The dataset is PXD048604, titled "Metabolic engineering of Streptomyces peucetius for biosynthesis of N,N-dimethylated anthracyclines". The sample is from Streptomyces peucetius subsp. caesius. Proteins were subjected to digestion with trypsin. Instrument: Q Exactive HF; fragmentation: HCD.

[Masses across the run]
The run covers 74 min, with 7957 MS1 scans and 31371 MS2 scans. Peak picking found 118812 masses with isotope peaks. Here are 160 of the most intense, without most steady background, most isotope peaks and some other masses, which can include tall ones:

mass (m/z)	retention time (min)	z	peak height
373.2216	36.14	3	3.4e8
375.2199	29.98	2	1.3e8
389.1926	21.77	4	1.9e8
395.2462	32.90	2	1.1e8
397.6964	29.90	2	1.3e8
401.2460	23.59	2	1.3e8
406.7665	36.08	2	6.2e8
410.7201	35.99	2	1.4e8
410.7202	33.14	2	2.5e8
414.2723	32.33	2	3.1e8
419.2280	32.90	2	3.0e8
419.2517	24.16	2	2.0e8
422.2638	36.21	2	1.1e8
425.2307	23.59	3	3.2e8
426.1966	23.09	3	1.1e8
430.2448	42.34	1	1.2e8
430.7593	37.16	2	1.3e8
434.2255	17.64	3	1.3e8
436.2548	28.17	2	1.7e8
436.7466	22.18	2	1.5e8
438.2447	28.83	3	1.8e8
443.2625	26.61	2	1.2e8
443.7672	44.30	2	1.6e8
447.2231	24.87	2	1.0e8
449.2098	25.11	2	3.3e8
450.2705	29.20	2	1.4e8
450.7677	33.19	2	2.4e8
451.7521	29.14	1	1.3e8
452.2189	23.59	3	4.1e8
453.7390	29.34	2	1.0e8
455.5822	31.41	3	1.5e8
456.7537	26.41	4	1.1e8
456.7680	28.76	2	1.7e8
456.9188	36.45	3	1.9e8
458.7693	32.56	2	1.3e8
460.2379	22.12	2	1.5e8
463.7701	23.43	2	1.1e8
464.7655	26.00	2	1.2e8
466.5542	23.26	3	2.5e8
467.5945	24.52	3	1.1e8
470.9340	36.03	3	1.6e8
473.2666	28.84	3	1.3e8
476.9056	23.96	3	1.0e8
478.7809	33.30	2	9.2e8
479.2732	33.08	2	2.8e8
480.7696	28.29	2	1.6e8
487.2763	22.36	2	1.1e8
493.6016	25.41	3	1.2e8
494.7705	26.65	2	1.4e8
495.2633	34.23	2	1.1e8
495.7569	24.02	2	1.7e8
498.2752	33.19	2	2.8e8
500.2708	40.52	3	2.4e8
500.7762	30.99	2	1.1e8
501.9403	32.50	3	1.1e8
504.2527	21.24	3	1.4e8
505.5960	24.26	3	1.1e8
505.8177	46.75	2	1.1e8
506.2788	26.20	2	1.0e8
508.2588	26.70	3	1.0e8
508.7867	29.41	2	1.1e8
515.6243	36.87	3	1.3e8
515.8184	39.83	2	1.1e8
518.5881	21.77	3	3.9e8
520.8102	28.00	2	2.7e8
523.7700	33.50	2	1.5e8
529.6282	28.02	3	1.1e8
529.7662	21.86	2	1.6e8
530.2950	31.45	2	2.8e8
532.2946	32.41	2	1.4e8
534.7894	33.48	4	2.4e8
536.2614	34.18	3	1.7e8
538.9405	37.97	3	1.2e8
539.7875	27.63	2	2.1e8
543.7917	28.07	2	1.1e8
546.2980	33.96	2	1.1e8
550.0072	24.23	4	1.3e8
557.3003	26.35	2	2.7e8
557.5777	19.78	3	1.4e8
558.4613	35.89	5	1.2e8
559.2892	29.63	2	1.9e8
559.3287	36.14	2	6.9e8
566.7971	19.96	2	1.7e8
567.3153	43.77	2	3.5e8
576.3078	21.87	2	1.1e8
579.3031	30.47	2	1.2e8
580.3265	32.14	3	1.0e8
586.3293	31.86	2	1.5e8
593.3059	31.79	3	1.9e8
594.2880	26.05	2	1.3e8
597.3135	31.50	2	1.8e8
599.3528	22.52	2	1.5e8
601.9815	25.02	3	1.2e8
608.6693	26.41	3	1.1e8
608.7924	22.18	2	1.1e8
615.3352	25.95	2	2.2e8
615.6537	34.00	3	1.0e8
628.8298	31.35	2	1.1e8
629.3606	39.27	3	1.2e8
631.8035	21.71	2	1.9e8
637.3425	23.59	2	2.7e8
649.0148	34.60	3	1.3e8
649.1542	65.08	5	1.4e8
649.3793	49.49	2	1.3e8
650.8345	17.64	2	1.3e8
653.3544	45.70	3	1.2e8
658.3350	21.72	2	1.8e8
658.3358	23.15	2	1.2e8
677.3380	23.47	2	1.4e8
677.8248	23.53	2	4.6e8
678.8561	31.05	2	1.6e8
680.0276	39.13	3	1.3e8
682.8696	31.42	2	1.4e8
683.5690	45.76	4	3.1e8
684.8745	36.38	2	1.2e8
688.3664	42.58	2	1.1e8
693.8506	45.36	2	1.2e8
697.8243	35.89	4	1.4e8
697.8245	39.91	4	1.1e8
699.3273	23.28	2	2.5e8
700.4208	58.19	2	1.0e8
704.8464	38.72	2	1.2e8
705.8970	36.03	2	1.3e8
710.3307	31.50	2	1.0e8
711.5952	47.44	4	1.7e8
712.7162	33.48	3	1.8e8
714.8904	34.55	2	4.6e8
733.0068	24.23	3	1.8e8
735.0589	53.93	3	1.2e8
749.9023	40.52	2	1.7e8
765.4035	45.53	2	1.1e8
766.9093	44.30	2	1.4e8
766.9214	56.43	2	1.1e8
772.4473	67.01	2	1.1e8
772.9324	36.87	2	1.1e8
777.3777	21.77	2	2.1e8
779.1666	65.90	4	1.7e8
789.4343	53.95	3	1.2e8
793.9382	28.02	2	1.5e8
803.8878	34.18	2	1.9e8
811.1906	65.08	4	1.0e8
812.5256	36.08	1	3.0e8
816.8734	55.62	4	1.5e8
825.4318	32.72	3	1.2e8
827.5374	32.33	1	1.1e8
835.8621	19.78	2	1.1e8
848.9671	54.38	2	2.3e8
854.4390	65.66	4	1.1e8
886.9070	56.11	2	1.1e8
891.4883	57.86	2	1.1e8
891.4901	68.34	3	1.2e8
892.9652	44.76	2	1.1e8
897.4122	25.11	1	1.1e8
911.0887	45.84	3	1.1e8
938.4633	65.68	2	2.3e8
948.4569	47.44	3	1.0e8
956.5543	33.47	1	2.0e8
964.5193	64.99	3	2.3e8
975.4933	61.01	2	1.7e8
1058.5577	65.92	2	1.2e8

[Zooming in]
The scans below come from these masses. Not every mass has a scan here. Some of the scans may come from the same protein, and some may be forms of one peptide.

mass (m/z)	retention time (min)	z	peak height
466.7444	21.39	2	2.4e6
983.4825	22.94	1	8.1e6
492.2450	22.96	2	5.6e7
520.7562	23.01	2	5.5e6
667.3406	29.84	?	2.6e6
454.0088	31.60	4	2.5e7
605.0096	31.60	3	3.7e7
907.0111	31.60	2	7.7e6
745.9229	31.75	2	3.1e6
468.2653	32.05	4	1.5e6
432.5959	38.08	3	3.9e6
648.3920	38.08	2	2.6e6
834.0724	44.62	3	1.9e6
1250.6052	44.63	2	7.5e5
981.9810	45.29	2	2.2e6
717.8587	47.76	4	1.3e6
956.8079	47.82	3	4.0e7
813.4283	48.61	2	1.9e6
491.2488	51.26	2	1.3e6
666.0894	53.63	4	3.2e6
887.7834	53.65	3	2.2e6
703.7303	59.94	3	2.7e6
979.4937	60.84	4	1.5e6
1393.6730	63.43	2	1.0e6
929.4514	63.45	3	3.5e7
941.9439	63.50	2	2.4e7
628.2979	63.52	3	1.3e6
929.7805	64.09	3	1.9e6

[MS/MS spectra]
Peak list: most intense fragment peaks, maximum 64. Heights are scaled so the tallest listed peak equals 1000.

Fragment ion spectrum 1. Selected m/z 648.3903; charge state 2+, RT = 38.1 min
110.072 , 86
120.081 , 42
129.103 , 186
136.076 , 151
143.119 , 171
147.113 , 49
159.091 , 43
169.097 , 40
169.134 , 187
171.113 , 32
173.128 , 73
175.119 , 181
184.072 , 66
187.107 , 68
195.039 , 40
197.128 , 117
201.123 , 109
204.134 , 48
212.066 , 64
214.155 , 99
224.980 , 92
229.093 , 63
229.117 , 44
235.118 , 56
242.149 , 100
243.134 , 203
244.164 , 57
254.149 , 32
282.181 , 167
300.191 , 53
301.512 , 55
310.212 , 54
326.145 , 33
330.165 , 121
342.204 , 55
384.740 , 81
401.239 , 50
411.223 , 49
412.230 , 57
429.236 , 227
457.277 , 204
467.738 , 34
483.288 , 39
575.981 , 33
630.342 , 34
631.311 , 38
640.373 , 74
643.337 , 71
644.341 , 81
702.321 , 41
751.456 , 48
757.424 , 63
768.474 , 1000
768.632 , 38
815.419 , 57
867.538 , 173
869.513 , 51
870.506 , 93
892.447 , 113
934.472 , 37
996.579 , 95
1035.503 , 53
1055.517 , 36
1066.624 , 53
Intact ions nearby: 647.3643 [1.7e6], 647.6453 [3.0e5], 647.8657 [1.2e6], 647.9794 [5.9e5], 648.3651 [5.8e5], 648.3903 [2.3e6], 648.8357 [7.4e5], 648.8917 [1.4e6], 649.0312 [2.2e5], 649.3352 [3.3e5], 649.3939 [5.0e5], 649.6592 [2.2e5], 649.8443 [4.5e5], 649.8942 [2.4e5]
Candidate: VSLEVPASRLPK
Estimated probability: 0.99
Peak assignments: y1-H2O at 129.103; y1 at 147.113; b2-H2O at 169.097; b2 at 187.107; y2 at 244.164; b3-H2O at 282.181; b3 at 300.191; int. SLE at 330.165; int. LEV at 342.204; y7++ at 384.740; a4 at 401.239; b4-H2O at 411.223; int. PASR at 412.230; b4 at 429.236; y7-NH3 at 751.456; y7 at 768.474; y8 at 867.538; y9 at 996.579
Likely interfering peptide: NNPVLIGEPGVGK, charge 2, m/z 647.36; its peaks: y2 at 204.134; b2 at 229.093; b3 at 326.145; y5 at 457.277; y7 at 643.337; y9 at 869.513

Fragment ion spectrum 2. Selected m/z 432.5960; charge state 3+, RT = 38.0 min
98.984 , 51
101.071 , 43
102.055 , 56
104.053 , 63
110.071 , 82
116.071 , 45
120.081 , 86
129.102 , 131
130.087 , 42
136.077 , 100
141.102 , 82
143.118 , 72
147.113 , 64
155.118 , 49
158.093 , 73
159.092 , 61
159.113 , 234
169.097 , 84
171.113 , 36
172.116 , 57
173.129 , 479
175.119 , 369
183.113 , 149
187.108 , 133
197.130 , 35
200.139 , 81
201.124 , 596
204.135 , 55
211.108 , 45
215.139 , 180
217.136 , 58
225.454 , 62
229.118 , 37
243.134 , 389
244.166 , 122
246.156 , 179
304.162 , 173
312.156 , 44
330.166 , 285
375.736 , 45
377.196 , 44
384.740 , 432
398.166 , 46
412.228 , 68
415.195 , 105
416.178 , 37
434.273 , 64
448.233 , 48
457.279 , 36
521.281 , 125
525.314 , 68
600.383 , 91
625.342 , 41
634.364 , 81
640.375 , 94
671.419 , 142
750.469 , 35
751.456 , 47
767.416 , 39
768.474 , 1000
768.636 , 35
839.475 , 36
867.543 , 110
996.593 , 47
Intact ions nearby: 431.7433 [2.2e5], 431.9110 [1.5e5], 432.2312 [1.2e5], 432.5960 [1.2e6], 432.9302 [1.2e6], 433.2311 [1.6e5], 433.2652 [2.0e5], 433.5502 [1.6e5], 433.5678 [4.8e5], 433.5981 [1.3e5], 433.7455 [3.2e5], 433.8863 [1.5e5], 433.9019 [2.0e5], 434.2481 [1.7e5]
Same neutral mass as scan 1, at another charge and at about the same time. Recurring here: that scan's b2, y1, y2, y7, y7++, y8 and y9.
Candidate: VSLEVPASRLPK
Estimated probability: 0.99
Peak assignments: immonium E at 102.055; y1-H2O at 129.102; y1-NH3 at 130.087; y1 at 147.113; a2 at 159.113; b2-H2O at 169.097; b2 at 187.108; y2 at 244.166; int. SLE-H2O at 312.156; int. SLE at 330.166; y7-H2O++ at 375.736; y7++ at 384.740; int. PASR at 412.228; y8++ at 434.273; int. PASRL at 525.314; y5 at 600.383; y6 at 671.419; y7-H2O at 750.469; y7 at 768.474; y8 at 867.543; y9 at 996.593

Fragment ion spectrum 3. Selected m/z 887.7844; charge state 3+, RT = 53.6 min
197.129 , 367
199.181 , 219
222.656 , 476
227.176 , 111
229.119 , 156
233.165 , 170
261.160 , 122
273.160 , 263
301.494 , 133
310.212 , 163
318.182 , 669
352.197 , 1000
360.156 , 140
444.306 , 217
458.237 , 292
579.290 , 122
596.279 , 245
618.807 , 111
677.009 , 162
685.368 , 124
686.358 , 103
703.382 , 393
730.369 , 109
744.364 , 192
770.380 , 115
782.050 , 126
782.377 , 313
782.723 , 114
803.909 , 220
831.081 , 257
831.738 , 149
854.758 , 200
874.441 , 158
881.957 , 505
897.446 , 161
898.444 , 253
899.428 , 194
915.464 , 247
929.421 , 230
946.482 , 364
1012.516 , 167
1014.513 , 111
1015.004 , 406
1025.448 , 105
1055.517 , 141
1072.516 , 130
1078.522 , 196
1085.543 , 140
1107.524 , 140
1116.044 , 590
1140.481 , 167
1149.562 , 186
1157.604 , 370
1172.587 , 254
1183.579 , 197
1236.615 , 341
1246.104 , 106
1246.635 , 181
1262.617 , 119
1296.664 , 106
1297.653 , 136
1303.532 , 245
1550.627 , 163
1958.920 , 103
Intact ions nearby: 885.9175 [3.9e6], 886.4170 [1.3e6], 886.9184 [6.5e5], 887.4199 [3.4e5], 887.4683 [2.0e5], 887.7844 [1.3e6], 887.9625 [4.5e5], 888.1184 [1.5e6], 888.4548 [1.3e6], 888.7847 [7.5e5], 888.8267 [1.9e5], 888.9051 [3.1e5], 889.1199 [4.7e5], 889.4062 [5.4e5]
Candidate: VAFLSDHEGVGALYSSLPDGSDLRR
Estimated probability: 0.99
Peak assignments: y3++ at 222.656; int. DL at 229.119; int. FL-CO at 233.165; int. FL at 261.160; b3 at 318.182; y6++ at 352.197; y3 at 444.306; y8++ at 458.237; y6-H2O at 685.368; y6-NH3 at 686.358; y6 at 703.382; b14++ at 730.369; b7 at 770.380; y15++ at 803.909; y23+++ at 831.081; y24+++ at 854.758; y17++ at 881.957; y8-H2O at 897.446; y8-NH3 at 898.444; b8 at 899.428; y8 at 915.464; y18++ at 946.482; y19++ at 1015.004; b10 at 1055.517; y20++ at 1072.516; y21-NH3++ at 1107.524; y21++ at 1116.044; y22++ at 1172.587; b12 at 1183.579; y23++ at 1246.104; b13 at 1296.664; b19 at 1958.920

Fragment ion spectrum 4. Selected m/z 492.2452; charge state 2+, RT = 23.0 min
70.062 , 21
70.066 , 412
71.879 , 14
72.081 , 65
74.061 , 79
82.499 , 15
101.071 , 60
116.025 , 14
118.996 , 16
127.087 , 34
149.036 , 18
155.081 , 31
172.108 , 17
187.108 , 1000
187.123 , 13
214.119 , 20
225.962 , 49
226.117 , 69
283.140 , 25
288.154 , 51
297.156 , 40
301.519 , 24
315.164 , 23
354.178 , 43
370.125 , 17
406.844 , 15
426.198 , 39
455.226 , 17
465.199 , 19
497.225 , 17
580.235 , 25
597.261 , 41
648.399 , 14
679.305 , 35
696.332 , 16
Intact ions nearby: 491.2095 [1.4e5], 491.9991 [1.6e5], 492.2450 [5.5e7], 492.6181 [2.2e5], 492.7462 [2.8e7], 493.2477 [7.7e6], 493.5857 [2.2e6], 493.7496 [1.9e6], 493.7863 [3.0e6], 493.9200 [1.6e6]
Candidate: GPQAENVTPA
Estimated probability: 0.99
Source protein: Cold-shock protein (OGH68_21120, A0ABY6ICN0)
Peak assignments: immonium P at 70.066; immonium V at 72.081; immonium T at 74.061; immonium Q at 101.071; a2 at 127.087; b2 at 155.081; y2 at 187.108; int. NV at 214.119; int. PQ at 226.117; b3 at 283.140; y3 at 288.154; int. PQA at 297.156; int. NVT at 315.164; b4 at 354.178; int. PQAE at 426.198; b6-NH3 at 580.235; b6 at 597.261; b7-NH3 at 679.305; b7 at 696.332

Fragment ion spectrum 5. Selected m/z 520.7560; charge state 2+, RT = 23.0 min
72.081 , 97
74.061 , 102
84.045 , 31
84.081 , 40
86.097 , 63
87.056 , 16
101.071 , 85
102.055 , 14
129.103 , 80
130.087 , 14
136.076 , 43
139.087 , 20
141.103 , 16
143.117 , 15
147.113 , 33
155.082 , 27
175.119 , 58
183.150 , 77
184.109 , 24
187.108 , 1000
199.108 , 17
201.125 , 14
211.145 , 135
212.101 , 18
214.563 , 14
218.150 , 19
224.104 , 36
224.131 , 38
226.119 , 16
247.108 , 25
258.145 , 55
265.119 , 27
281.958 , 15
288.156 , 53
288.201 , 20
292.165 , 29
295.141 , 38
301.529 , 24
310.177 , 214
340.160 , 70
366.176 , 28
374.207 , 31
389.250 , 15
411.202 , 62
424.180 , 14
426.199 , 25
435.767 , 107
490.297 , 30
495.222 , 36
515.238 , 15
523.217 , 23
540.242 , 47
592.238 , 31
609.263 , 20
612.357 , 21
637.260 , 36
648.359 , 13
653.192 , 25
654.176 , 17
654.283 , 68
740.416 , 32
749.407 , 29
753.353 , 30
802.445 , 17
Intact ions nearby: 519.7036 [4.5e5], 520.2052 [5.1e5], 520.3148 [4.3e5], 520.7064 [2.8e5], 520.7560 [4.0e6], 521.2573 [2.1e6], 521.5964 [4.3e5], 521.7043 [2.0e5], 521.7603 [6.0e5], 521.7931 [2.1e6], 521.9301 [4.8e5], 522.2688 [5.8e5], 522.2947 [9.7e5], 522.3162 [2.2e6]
Relative to scan 4, the neutral mass is about 57.02 Da heavier. The peaks in common include scan 4's y2 and y3. Moved by the same mass: that scan's b2 to 212.101, b3 to 340.160, b4 to 411.202, b6 to 654.283, b7 to 753.353.
Candidate: (+57.02)-GPQAENVTPA
Estimated probability: 0.75
Alternatives: none of these, probability 0.25
Source protein: Cold-shock protein (OGH68_21120, A0ABY6ICN0), if the peptide is right
Peak assignments: immonium V at 72.081; immonium T at 74.061; immonium E-H2O at 84.045; a1 at 87.056; immonium Q at 101.071; immonium E at 102.055; a2 at 184.109; y2 at 187.108; int. TP at 199.108; int. VT at 201.125; b2 at 212.101; int. PQ at 226.119; y3 at 288.156; b3 at 340.160; b4 at 411.202; int. PQAE at 426.199; b5-NH3 at 523.217; b5 at 540.242; b6-NH3 at 637.260; b6 at 654.283; b7 at 753.353

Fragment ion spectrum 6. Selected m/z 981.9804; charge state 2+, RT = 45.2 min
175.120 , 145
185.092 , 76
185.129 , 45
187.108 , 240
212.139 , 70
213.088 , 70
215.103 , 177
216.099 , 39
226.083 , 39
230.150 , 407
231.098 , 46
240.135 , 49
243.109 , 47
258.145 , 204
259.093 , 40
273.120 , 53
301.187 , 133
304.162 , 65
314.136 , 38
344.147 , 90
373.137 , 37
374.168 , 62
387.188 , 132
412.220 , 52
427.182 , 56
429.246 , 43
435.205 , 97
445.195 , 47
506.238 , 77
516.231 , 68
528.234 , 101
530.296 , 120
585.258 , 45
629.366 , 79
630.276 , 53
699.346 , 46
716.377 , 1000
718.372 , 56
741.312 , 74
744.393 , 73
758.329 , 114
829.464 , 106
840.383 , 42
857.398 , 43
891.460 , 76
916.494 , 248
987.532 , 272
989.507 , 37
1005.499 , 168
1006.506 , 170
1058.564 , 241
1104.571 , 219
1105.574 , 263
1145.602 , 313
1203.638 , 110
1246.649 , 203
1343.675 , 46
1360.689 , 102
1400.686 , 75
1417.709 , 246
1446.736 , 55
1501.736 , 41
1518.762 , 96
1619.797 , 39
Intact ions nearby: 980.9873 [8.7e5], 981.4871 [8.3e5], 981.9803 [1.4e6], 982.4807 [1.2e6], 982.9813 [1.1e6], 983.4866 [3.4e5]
Candidate: DVETTGNTSAASIPLAMER
Estimated probability: 0.99
Source protein: Beta-ketoacyl-[acyl-carrier-protein] synthase III (fabH, A0ABY6I4M9)
Peak assignments: y1 at 175.120; int. LA at 185.129; a2 at 187.108; int. ET-H2O at 213.088; b2 at 215.103; int. NT at 216.099; int. ET at 231.098; int. TGN at 273.120; y2 at 304.162; b3 at 344.147; int. TTGN at 374.168; b4-H2O at 427.182; y3 at 435.205; b4 at 445.195; y4 at 506.238; b5-H2O at 528.234; b6-H2O at 585.258; y6-NH3 at 699.346; y6 at 716.377; y7 at 829.464; y8 at 916.494; y9 at 987.532; y10 at 1058.564; y11 at 1145.602; y12 at 1246.649; y13-NH3 at 1343.675; y13 at 1360.689; y14-NH3 at 1400.686; y14 at 1417.709; y15-NH3 at 1501.736; y15 at 1518.762; y16 at 1619.797

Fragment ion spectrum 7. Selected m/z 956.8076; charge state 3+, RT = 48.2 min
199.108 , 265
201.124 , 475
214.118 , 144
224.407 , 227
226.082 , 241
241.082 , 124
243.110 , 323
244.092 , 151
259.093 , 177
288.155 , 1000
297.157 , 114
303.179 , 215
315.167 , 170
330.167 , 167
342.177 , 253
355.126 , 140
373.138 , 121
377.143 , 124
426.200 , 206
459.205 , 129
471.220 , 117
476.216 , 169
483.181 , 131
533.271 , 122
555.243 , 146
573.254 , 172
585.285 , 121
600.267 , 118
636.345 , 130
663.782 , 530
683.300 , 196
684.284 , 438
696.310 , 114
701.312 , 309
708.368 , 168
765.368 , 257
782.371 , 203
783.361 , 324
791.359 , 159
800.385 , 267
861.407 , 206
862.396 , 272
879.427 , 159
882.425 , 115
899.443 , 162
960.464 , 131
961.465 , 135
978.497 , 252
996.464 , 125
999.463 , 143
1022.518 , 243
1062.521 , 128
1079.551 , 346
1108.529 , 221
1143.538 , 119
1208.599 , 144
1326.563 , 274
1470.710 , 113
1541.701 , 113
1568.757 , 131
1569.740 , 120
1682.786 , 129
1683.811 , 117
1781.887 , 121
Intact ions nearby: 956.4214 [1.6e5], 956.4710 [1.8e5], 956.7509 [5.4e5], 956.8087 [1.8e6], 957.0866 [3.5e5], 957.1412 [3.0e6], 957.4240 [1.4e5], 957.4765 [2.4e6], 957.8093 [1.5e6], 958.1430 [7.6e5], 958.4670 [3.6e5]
Candidate: SLEENQVVNFDVTQGPKGPQAENVTPA
Estimated probability: 0.90
Source protein: Cold-shock protein (OGH68_21120, A0ABY6ICN0)
Peak assignments: b2 at 201.124; y3 at 288.155; int. PQA at 297.157; int. NVT at 315.167; b3 at 330.167; int. NQV at 342.177; int. EEN-H2O at 355.126; int. EEN at 373.138; int. PQAE at 426.200; b4 at 459.205; int. ENQV at 471.220; int. VNFD at 476.216; b5-H2O at 555.243; b5 at 573.254; b6-H2O at 683.300; b6-NH3 at 684.284; b6 at 701.312; b7-H2O at 782.371; b7-NH3 at 783.361; b7 at 800.385; b8-NH3 at 882.425; b8 at 899.443; b9-NH3 at 996.464; b10-NH3 at 1143.538

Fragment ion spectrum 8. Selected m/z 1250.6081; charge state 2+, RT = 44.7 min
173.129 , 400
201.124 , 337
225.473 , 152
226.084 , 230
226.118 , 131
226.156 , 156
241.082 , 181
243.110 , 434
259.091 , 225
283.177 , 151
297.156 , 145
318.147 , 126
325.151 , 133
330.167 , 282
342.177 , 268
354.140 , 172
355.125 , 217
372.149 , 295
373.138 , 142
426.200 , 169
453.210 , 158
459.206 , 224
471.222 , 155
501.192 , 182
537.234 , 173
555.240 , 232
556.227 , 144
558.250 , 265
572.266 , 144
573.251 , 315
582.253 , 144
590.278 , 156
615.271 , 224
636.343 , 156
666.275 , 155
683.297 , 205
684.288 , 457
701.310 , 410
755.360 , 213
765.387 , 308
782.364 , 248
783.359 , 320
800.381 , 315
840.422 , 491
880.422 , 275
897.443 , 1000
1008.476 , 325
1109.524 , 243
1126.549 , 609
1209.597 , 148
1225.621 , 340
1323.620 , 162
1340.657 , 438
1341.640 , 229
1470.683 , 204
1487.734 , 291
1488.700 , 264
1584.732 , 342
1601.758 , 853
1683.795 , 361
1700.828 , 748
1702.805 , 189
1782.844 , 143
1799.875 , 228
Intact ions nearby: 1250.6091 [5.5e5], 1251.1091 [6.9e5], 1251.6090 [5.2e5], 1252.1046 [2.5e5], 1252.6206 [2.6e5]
Compared with scan 7, the neutral mass is about 368.20 Da lighter. The peaks in common include scan 7's b2, b3, b4, b5, b6 and b7.
Candidate: SLEENQVVNFDVTQGPKGPQAEN
Estimated probability: 0.99
Source protein: Cold-shock protein (OGH68_21120, A0ABY6ICN0)
Peak assignments: a2 at 173.129; b2 at 201.124; int. PQ at 226.118; int. PK at 226.156; int. EE-H2O at 241.082; int. NQ at 243.110; int. EE at 259.091; int. GPK at 283.177; int. PQA at 297.156; b3 at 330.167; int. NQV at 342.177; int. ENQ-H2O at 354.140; int. EEN-H2O at 355.125; int. ENQ at 372.149; int. EEN at 373.138; int. PQAE at 426.200; b4 at 459.206; int. ENQV at 471.222; int. EENQ at 501.192; b5-H2O at 555.240; b5-NH3 at 556.227; y5 at 558.250; b5 at 573.251; y6 at 615.271; b6-H2O at 683.297; b6-NH3 at 684.288; b6 at 701.310; b7-H2O at 782.364; b7-NH3 at 783.359; b7 at 800.381; y8 at 840.422; y9-NH3 at 880.422; y9 at 897.443; y10-NH3 at 1008.476; y11-NH3 at 1109.524; y11 at 1126.549; y12 at 1225.621; y13-NH3 at 1323.620; y13 at 1340.657; y14-NH3 at 1470.683; y15-NH3 at 1584.732; y15 at 1601.758; y16-NH3 at 1683.795; y16 at 1700.828

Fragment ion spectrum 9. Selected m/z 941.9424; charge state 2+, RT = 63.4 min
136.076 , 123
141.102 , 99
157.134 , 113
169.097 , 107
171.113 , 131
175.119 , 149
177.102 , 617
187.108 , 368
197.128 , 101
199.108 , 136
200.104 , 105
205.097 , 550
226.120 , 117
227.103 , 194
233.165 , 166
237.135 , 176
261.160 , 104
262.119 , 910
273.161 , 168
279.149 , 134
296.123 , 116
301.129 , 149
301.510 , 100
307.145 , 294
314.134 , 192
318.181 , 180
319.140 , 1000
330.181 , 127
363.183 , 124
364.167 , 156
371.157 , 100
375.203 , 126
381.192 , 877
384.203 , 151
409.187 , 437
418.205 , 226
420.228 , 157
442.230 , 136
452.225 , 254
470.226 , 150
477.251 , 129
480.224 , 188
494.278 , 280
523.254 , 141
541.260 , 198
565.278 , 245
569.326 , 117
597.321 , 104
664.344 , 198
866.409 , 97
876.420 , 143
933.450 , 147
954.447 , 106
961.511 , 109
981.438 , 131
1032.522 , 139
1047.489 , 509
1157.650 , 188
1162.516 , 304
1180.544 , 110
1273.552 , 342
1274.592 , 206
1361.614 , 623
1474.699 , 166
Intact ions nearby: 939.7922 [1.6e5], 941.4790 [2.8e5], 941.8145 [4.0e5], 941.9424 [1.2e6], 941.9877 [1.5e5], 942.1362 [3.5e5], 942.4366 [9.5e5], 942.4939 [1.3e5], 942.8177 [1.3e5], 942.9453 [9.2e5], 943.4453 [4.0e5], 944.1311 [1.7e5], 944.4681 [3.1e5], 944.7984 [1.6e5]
Candidate: GFGFIAQDGGGPDVFVHY
Estimated probability: 0.99
Source protein: Cold-shock protein (OGH68_21120, A0ABY6ICN0)
Peak assignments: immonium Y at 136.076; a2 at 177.102; int. AQ at 200.104; b2 at 205.097; int. FI-CO at 233.165; int. VH at 237.135; int. FI at 261.160; b3 at 262.119; y2-H2O at 301.129; int. GFI at 318.181; y2 at 319.140; a4 at 381.192; int. FVH at 384.203; b4 at 409.187; y3 at 418.205; y4 at 565.278; y5 at 664.344; y7 at 876.420; y8 at 933.450; y10 at 1047.489; y11 at 1162.516; y12-NH3 at 1273.552; y13 at 1361.614; y14 at 1474.699

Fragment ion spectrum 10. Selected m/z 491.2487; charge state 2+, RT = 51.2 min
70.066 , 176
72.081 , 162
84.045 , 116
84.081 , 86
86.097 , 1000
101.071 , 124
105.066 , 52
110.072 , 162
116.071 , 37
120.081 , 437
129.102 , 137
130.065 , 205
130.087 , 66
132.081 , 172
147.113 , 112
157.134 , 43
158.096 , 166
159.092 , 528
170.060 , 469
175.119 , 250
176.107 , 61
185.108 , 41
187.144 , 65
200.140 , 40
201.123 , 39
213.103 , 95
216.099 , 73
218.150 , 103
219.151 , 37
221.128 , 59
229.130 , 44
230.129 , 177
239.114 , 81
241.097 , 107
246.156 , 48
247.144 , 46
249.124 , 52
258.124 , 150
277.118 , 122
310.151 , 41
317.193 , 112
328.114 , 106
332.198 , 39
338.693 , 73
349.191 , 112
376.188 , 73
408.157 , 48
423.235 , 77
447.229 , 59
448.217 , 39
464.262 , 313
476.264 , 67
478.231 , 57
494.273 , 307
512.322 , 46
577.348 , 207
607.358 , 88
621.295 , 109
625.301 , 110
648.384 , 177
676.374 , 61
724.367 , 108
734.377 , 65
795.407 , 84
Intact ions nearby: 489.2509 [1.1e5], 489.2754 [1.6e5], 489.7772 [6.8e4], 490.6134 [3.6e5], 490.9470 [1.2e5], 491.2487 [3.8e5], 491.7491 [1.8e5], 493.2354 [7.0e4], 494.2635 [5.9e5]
Candidate: WAVFEMAK
Estimated probability: 0.99
Source protein: Beta-ketoacyl-[acyl-carrier-protein] synthase III (fabH, A0ABY6I4M9)
Peak assignments: immonium V at 72.081; immonium E-H2O at 84.045; immonium K-NH3 at 84.081; immonium F at 120.081; y1-H2O at 129.102; y1-NH3 at 130.087; y1 at 147.113; immonium W at 159.092; y2-H2O at 200.140; y2-NH3 at 201.123; y2 at 218.150; y2 13C at 219.151; a2 at 230.129; b2 at 258.124; y3 at 349.191; int. VFE at 376.188; int. FEM at 408.157; y4 at 478.231; y5 at 625.301; y6 at 724.367; y7 at 795.407

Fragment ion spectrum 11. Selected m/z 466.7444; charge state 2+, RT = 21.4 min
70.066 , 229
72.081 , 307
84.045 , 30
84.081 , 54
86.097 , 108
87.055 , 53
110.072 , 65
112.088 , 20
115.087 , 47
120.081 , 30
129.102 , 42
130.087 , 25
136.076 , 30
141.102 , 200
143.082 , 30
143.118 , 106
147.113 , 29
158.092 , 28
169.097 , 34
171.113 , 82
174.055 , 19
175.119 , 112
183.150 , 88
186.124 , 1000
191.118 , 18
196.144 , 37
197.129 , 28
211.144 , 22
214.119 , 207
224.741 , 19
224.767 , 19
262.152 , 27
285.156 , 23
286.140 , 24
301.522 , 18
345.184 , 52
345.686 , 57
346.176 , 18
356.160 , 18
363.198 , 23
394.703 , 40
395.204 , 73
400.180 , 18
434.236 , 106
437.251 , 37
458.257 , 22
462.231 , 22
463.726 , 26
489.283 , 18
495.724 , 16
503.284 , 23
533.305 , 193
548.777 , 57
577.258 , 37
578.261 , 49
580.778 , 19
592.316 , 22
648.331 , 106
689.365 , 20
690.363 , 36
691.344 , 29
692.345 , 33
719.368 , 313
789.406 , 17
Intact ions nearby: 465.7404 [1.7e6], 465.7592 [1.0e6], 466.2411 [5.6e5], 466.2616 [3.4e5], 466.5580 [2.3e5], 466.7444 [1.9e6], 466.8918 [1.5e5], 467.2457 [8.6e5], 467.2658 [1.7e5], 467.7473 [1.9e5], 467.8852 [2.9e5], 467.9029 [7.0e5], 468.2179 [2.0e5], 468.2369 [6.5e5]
Candidate: unassigned

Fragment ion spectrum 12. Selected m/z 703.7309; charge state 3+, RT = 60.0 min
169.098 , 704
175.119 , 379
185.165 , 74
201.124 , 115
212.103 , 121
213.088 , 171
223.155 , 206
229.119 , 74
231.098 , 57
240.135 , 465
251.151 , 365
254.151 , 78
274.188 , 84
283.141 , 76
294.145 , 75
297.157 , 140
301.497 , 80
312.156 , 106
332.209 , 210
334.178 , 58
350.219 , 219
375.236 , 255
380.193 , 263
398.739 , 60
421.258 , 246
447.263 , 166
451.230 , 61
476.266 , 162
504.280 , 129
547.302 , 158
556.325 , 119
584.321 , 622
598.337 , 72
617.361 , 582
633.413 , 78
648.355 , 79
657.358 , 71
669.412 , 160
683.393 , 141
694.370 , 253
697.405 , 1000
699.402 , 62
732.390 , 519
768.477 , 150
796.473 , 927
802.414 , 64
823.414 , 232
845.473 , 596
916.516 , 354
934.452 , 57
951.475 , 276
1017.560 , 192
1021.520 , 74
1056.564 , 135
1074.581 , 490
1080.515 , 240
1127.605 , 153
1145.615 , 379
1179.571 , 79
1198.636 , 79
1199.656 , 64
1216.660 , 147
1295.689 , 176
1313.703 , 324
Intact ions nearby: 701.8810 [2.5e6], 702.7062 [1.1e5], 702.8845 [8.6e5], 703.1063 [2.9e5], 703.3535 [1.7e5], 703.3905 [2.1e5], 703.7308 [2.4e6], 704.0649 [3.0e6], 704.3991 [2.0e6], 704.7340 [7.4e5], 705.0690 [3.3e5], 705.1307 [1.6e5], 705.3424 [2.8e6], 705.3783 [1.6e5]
Candidate: HLVAYLVPAAGTALDVE(+14.02)TVR
Estimated probability: 0.30
Alternatives: HLVAYLVPAAGTALD(+14.02)VETVR, probability 0.25; none of these, probability 0.45
Peak assignments for the first candidate: int. PA at 169.098; y1 at 175.119; int. TV at 201.124; a2 at 223.155; int. LD at 229.119; int. PAA at 240.135; b2 at 251.151; y2 at 274.188; int. PAAG at 297.157; b3-H2O at 332.209; int. VAY at 334.178; b3 at 350.219; y3 at 375.236; b7++ at 398.739; b4 at 421.258; b8++ at 447.263; a5 at 556.325; b5 at 584.321; y5 at 617.361; y13-H2O++ at 648.355; y13++ at 657.358; a6 at 669.412; b6 at 697.405; y6 at 732.390; a7 at 768.477; b7 at 796.473; y7 at 845.473; y8 at 916.516; y9 at 1017.560; y10-H2O at 1056.564; y10 at 1074.581; y11-H2O at 1127.605; y11 at 1145.615; y12-H2O at 1198.636; y12 at 1216.660; y13-H2O at 1295.689; y13 at 1313.703

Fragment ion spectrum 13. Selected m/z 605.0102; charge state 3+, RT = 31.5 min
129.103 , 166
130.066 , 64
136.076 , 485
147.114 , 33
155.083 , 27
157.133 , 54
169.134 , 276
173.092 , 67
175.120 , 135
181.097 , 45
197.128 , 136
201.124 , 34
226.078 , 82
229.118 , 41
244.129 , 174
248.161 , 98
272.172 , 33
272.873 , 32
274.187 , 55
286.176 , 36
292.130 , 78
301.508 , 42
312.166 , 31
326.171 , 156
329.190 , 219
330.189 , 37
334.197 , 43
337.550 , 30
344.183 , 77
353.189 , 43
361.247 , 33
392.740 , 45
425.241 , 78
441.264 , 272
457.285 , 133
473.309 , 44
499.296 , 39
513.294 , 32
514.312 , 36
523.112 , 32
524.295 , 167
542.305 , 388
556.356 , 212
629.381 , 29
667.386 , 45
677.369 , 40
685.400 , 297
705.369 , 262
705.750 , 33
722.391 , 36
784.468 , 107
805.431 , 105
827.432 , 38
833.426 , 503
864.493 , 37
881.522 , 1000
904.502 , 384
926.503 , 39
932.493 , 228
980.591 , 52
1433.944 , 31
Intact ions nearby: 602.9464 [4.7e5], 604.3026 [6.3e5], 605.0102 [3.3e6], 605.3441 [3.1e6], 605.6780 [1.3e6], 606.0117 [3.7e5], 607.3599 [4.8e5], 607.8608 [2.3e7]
Candidate: RVGGATYQVPVEVKPGR
Estimated probability: 0.99
Peak assignments: immonium Y at 136.076; int. PG at 155.083; int. VP-CO at 169.134; int. AT at 173.092; y1 at 175.120; int. VP at 197.128; int. VE-CO at 201.124; int. VE at 229.118; int. YQ at 292.130; y3-NH3 at 312.166; int. PVE at 326.171; y3 at 329.190; y6-H2O++ at 334.197; b7-H2O++ at 344.183; b7++ at 353.189; y7++ at 392.740; int. VPVE at 425.241; b5 at 441.264; y4 at 457.285; a6 at 514.312; b6-H2O at 524.295; b6 at 542.305; y5 at 556.356; y6-H2O at 667.386; a7 at 677.369; y6 at 685.400; b7 at 705.369; y13++ at 722.391; y7 at 784.468; a8 at 805.431; b8 at 833.426; y8-NH3 at 864.493; y8 at 881.522; a9 at 904.502; b9 at 932.493; y9 at 980.591

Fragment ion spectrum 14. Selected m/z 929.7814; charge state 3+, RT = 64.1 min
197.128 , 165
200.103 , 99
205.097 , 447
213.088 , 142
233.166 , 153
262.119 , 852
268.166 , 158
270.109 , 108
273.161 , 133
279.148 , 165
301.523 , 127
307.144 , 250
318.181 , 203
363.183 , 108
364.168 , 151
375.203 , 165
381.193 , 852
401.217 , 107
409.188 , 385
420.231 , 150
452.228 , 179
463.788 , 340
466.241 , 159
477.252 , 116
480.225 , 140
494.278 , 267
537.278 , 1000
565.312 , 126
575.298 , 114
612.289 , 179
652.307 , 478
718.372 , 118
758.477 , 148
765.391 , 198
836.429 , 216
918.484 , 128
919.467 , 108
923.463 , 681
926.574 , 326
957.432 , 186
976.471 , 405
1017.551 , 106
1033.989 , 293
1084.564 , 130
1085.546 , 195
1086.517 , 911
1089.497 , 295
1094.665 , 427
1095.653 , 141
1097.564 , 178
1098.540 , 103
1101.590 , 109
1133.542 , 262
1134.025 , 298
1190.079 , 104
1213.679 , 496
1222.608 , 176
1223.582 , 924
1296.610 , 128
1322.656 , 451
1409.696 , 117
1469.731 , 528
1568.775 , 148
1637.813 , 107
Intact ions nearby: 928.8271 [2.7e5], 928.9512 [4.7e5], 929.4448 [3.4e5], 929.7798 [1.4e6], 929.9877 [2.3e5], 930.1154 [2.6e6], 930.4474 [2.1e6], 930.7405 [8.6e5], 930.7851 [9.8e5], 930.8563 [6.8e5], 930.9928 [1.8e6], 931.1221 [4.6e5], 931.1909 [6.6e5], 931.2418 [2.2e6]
Compared with scan 9, the neutral mass is about 904.45 Da heavier. The peaks in common include that scan's b2, b3 and b4. Moved by the same mass: that scan's y2 to 1223.582 (y11 here), y3 to 1322.656 (y12 here), y4 to 1469.731 (y13 here), y5 to 1568.775 (y14 here).
Candidate: GFGFIAQDGGGPDVFVHYSAIN(+0.98)ASGFR
Estimated probability: 0.99
Source protein: Cold-shock protein (OGH68_21120, A0ABY6ICN0)
Peak assignments: int. AQ at 200.103; b2 at 205.097; int. PD at 213.088; b3 at 262.119; int. GPD at 270.109; int. GFI at 318.181; a4 at 381.193; b4 at 409.188; y4 at 466.241; y5 at 537.278; b6-H2O at 575.298; y11++ at 612.289; y6 at 652.307; y7 at 765.391; y8 at 836.429; y9 at 923.463; b19++ at 976.471; y20++ at 1033.989; y10 at 1086.517; y21-NH3++ at 1089.497; y22++ at 1133.542; y23++ at 1190.079; y11 at 1223.582; y12 at 1322.656; y13 at 1469.731; y14 at 1568.775

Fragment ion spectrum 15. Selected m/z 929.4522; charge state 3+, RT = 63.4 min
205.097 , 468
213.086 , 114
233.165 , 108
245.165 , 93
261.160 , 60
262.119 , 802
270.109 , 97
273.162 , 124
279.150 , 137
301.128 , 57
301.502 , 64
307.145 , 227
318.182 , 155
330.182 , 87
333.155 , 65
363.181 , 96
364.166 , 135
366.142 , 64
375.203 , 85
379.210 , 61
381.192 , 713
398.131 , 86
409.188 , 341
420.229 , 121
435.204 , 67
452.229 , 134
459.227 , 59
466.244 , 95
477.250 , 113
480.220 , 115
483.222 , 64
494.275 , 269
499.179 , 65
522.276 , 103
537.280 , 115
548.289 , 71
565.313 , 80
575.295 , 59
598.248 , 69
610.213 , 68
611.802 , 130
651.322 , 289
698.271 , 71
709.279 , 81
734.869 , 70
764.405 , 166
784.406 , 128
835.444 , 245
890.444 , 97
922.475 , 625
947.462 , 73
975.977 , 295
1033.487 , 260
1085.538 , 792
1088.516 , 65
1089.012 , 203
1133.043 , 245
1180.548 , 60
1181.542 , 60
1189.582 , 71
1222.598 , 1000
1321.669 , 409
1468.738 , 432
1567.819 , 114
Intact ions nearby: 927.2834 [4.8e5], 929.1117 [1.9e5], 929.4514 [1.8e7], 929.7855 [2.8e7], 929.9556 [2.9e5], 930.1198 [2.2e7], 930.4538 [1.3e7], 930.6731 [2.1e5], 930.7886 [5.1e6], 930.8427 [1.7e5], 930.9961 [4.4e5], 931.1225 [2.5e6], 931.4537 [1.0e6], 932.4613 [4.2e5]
Against scan 14, the neutral mass is about 0.99 Da lighter. The peaks in common include that scan's b2, b3, b4, y4 and y5. Moved by the same mass: that scan's y6 to 651.322, y7 to 764.405, y8 to 835.444, y9 to 922.475, y10 to 1085.538.
Candidate: GFGFIAQDGGGPDVFVHYSAINASGFR
Estimated probability: 0.99
Source protein: Cold-shock protein (OGH68_21120, A0ABY6ICN0)
Peak assignments: b2 at 205.097; int. PD at 213.086; int. FI-CO at 233.165; int. FI at 261.160; b3 at 262.119; int. GPD at 270.109; int. HY at 301.128; int. GFI at 318.182; y3 at 379.210; a4 at 381.192; b4 at 409.188; int. PDVF at 459.227; y4 at 466.244; a5 at 494.275; b5 at 522.276; y5 at 537.280; b6-H2O at 575.295; y11++ at 611.802; y6 at 651.322; y13++ at 734.869; y7 at 764.405; y14++ at 784.406; y8 at 835.444; y16++ at 890.444; y9 at 922.475; y18++ at 947.462; y19++ at 975.977; y20++ at 1033.487; y10 at 1085.538; y21-H2O++ at 1088.516; y21-NH3++ at 1089.012; y22++ at 1133.043; y23++ at 1189.582; y11 at 1222.598; y12 at 1321.669; y13 at 1468.738; y14 at 1567.819

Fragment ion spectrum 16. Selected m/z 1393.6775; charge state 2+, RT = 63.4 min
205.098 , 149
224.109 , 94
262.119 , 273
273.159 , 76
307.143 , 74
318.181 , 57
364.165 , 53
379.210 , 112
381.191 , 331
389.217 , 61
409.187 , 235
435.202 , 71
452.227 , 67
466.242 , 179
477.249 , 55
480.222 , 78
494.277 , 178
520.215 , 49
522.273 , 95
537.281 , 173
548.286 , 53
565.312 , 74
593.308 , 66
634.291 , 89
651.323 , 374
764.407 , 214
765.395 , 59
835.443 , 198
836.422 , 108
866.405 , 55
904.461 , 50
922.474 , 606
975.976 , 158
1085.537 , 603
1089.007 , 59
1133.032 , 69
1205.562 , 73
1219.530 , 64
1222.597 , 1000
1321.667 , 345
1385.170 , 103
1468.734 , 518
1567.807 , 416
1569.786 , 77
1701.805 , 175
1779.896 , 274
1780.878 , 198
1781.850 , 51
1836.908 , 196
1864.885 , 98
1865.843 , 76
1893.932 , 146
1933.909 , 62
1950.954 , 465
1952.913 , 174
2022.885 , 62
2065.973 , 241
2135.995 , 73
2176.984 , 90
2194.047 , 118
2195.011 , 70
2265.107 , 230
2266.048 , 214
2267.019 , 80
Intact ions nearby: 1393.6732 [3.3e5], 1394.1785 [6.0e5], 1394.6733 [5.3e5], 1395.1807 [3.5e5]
Same neutral mass as scan 15, in a different charge state and at about the same time. Shared peaks include that scan's y9, y10, y11, y12, y13, y14, y19++ and y22++.
Candidate: GFGFIAQDGGGPDVFVHYSAINASGFR
Estimated probability: 0.99
Source protein: Cold-shock protein (OGH68_21120, A0ABY6ICN0)
Peak assignments: b2 at 205.098; b3 at 262.119; int. GFI at 318.181; y3 at 379.210; a4 at 381.191; int. GFIA at 389.217; b4 at 409.187; y4 at 466.242; a5 at 494.277; b5 at 522.273; y5 at 537.281; a6 at 565.312; b6 at 593.308; y6-NH3 at 634.291; y6 at 651.323; y7 at 764.407; y8 at 835.443; y9-H2O at 904.461; y9 at 922.474; y19++ at 975.976; y10 at 1085.537; y21-NH3++ at 1089.007; y22++ at 1133.032; y11-NH3 at 1205.562; b13 at 1219.530; y11 at 1222.597; y12 at 1321.667; precursor-NH3++ at 1385.170; y13 at 1468.734; y14 at 1567.807; b17 at 1701.805; y16 at 1779.896; y17 at 1836.908; b18 at 1864.885; y18 at 1893.932; b19-H2O at 1933.909; y19 at 1950.954; y20 at 2065.973; y21-NH3 at 2176.984; y21 at 2194.047

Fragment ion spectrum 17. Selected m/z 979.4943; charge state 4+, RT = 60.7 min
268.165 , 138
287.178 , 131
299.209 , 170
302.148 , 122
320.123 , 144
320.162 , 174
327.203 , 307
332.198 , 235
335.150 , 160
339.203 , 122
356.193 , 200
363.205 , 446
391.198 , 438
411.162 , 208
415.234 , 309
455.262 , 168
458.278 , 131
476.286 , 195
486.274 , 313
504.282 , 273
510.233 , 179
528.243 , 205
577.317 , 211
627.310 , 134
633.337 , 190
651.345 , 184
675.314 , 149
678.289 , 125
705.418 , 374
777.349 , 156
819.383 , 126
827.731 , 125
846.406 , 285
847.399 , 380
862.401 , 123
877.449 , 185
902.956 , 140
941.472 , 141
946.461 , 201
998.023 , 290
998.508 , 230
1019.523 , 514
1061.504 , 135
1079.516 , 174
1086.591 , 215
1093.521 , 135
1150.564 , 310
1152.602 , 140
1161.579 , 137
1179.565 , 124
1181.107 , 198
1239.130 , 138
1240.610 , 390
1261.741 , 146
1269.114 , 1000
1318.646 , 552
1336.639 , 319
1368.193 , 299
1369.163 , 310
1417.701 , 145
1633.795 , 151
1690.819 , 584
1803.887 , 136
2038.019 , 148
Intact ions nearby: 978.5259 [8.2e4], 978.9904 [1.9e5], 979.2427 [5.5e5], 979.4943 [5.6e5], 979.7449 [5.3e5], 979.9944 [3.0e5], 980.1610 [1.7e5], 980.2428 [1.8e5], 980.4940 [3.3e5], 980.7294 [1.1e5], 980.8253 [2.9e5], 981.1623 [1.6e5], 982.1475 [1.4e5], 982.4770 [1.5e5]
Candidate: ATAFLFGDGAGAVVVGPSEEPHIGPTVWGSEGDKSETIK picked at isotope +2
Estimated probability: 0.90
Source protein: Beta-ketoacyl-[acyl-carrier-protein] synthase III (fabH, A0ABY6I4M9)
Peak assignments: int. IGP at 268.165; int. TAF-H2O at 302.148; int. FGD at 320.123; int. TAF at 320.162; int. GAVV at 327.203; int. AFL at 332.198; a4 at 363.205; b4 at 391.198; a5 at 476.286; b5-H2O at 486.274; b5 at 504.282; y5 at 577.317; b6-H2O at 633.337; b6 at 651.345; y6 at 705.418; y24+++ at 846.406; b9-H2O at 862.401; y8 at 877.449; y19++ at 1019.523; b12-H2O at 1061.504; b12 at 1079.516; y10 at 1093.521; y11 at 1150.564; y23++ at 1240.610; y24++ at 1269.114; y25++ at 1318.646; y12 at 1336.639; y26++ at 1368.193; y27++ at 1417.701; y15 at 1633.795; y16 at 1690.819; y17 at 1803.887; y19 at 2038.019

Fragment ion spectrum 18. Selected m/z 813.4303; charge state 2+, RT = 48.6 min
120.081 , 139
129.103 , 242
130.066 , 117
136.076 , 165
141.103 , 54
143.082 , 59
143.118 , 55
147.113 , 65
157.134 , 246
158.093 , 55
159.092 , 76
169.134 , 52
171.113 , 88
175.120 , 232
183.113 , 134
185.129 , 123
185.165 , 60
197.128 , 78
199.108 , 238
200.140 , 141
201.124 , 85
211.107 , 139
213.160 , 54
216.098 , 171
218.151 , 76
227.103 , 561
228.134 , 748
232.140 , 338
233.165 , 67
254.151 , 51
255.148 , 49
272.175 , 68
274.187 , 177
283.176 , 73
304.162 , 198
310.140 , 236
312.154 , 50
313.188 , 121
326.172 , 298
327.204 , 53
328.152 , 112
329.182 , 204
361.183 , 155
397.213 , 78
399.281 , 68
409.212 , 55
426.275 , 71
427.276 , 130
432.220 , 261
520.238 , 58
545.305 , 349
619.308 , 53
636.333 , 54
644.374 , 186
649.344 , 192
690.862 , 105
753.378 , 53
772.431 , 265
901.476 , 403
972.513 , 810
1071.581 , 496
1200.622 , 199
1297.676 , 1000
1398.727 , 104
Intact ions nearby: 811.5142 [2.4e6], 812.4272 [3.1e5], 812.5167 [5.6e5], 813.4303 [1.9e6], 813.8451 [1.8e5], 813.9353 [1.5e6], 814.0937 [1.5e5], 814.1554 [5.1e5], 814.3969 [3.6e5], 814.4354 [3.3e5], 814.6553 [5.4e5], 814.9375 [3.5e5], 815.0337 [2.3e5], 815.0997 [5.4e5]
Candidate: INTPEVAEQVLAEGR
Estimated probability: 0.99
Peak assignments: int. VA-CO at 143.118; int. LA-CO at 157.134; y1-NH3 at 158.093; int. VA at 171.113; y1 at 175.120; int. LA at 185.129; int. VL-CO at 185.165; int. TP at 199.108; a2 at 200.140; b2-NH3 at 211.107; int. VL at 213.160; int. NT at 216.098; int. PE at 227.103; b2 at 228.134; y2 at 232.140; int. TPE-H2O at 310.140; b3-NH3 at 312.154; int. PEV at 326.172; int. TPE at 328.152; b3 at 329.182; y3 at 361.183; b4-NH3 at 409.212; y4 at 432.220; y5 at 545.305; b6-H2O at 636.333; y6 at 644.374; y12++ at 649.344; y13-H2O++ at 690.862; y7 at 772.431; y8 at 901.476; y9 at 972.513; y10 at 1071.581; y11 at 1200.622; y12 at 1297.676; y13 at 1398.727

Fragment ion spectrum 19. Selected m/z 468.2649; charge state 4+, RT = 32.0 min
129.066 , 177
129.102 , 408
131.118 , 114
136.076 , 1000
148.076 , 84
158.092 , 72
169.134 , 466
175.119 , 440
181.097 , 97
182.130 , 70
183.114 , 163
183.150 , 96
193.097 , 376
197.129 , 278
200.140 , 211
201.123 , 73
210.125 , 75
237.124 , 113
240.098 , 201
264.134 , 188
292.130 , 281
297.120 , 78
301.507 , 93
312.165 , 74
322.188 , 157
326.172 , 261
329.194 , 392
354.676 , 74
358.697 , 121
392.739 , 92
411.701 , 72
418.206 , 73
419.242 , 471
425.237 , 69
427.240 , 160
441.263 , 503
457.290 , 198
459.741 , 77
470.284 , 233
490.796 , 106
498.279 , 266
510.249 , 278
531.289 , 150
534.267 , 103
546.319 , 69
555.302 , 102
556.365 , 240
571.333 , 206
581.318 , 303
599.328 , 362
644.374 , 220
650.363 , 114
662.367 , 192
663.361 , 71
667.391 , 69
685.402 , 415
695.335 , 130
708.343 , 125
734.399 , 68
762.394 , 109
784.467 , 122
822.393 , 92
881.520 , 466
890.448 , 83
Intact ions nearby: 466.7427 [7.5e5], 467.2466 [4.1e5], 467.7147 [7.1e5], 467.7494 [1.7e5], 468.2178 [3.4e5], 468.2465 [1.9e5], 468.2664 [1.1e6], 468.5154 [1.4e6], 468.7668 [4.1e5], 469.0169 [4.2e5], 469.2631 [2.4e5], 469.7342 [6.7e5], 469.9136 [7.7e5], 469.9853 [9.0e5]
Relative to scan 13, the neutral mass is about 57.02 Da heavier. The peaks in common include scan 13's y1, y3, y4, y5, y6, y7, y7++ and y8. Moved by the same mass: scan 13's b5 to 498.279, b6 to 599.328, b7 to 762.394, b8 to 890.448.
Candidate: (+57.02)-RVGGATYQVPVEVKPGR
Estimated probability: 0.70
Alternatives: none of these, probability 0.30
Peak assignments: int. GA at 129.066; immonium Y at 136.076; y1-NH3 at 158.092; int. VP-CO at 169.134; y1 at 175.119; int. VP at 197.129; int. YQ-CO at 264.134; int. YQ at 292.130; y3-NH3 at 312.165; int. PVE at 326.172; y3 at 329.194; y7++ at 392.739; int. VPVE at 425.237; b4 at 427.240; y8++ at 441.263; y4 at 457.290; a5 at 470.284; y9++ at 490.796; b5 at 498.279; y10-NH3++ at 546.319; y5 at 556.365; a6 at 571.333; b6-H2O at 581.318; b6 at 599.328; y6-H2O at 667.391; y6 at 685.402; a7 at 734.399; b7 at 762.394; y7 at 784.467; y8 at 881.520; b8 at 890.448

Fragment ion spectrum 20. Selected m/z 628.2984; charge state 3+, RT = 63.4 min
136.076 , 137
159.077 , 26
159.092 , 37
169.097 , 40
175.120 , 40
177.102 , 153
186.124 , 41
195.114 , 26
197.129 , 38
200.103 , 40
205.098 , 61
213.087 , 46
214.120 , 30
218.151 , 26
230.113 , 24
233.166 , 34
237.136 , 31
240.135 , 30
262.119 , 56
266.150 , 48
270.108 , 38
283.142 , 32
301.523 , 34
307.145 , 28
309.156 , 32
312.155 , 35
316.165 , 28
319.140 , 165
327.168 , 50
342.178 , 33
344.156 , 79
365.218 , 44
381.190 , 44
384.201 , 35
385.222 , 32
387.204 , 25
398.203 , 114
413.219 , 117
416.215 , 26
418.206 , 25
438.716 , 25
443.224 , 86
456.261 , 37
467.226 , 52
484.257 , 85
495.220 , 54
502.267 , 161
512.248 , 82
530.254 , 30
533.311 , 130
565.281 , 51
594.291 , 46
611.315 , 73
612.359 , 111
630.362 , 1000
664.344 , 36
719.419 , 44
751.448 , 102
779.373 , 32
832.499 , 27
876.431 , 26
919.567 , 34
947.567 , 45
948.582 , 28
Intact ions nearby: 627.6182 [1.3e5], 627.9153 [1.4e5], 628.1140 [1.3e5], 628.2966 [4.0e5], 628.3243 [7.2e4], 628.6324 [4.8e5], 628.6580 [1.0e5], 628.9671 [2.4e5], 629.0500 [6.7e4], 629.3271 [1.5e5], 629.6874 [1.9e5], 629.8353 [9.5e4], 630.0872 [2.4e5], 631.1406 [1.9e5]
The same neutral mass as scan 9, at another charge and at about the same time. The peaks in common include that scan's b2, b3, y2, y3, y4, y5 and y7.
Candidate: GFGFIAQDGGGPDVFVHY
Estimated probability: 0.99
Source protein: Cold-shock protein (OGH68_21120, A0ABY6ICN0)
Peak assignments: immonium Y at 136.076; a2 at 177.102; b2 at 205.098; b3 at 262.119; int. GPD at 270.108; y4++ at 283.142; int. PDV at 312.155; y2 at 319.140; int. FVH at 384.201; y3 at 418.206; y7++ at 438.716; y8++ at 467.226; y4 at 565.281; y5 at 664.344; y6 at 779.373; y7 at 876.431

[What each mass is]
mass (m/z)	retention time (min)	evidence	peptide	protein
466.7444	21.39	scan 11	unlabelled	-
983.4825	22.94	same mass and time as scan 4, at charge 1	GPQAENVTPA	Cold-shock protein (A0ABY6ICN0)
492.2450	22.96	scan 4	GPQAENVTPA	Cold-shock protein (A0ABY6ICN0)
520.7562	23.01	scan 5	(+57.02)-GPQAENVTPA (uncertain)	Cold-shock protein (A0ABY6ICN0), if the peptide is right
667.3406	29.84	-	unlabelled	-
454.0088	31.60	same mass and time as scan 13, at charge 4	RVGGATYQVPVEVKPGR	-
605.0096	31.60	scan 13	RVGGATYQVPVEVKPGR	-
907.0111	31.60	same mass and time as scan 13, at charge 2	RVGGATYQVPVEVKPGR	-
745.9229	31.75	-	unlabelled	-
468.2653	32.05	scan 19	(+57.02)-RVGGATYQVPVEVKPGR (uncertain)	-
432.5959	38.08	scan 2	VSLEVPASRLPK	-
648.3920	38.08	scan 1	VSLEVPASRLPK	-
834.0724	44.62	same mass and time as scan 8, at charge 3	SLEENQVVNFDVTQGPKGPQAEN	Cold-shock protein (A0ABY6ICN0)
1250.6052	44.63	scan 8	SLEENQVVNFDVTQGPKGPQAEN	Cold-shock protein (A0ABY6ICN0)
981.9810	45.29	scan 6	DVETTGNTSAASIPLAMER	fabH
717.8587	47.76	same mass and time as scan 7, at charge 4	SLEENQVVNFDVTQGPKGPQAENVTPA	Cold-shock protein (A0ABY6ICN0)
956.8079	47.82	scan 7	SLEENQVVNFDVTQGPKGPQAENVTPA	Cold-shock protein (A0ABY6ICN0)
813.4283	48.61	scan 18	INTPEVAEQVLAEGR	-
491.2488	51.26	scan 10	WAVFEMAK	fabH
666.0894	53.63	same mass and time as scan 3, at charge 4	VAFLSDHEGVGALYSSLPDGSDLRR	-
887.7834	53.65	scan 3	VAFLSDHEGVGALYSSLPDGSDLRR	-
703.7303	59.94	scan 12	HLVAYLVPAAGTALDVE(+14.02)TVR (only a guess)	-
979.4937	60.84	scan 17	ATAFLFGDGAGAVVVGPSEEPHIGPTVWGSEGDKSETIK picked at isotope +2	fabH
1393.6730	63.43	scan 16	GFGFIAQDGGGPDVFVHYSAINASGFR	Cold-shock protein (A0ABY6ICN0)
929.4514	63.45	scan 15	GFGFIAQDGGGPDVFVHYSAINASGFR	Cold-shock protein (A0ABY6ICN0)
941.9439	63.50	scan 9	GFGFIAQDGGGPDVFVHY	Cold-shock protein (A0ABY6ICN0)
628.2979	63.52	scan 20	GFGFIAQDGGGPDVFVHY	Cold-shock protein (A0ABY6ICN0)
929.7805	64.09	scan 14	GFGFIAQDGGGPDVFVHYSAIN(+0.98)ASGFR	Cold-shock protein (A0ABY6ICN0)

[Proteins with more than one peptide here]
- Scans 4, 7, 8, 9, 14, 15, 16 and 20: 5 peptides of Cold-shock protein (OGH68_21120, A0ABY6ICN0). These scans cover residues 14-67 of its 67 residues. Scan 5 may belong here too.
- Scans 6, 10 and 17: 3 peptides of Beta-ketoacyl-[acyl-carrier-protein] synthase III (fabH, A0ABY6I4M9). These scans cover residues 162-200, 239-246 and 293-311 of its 343 residues.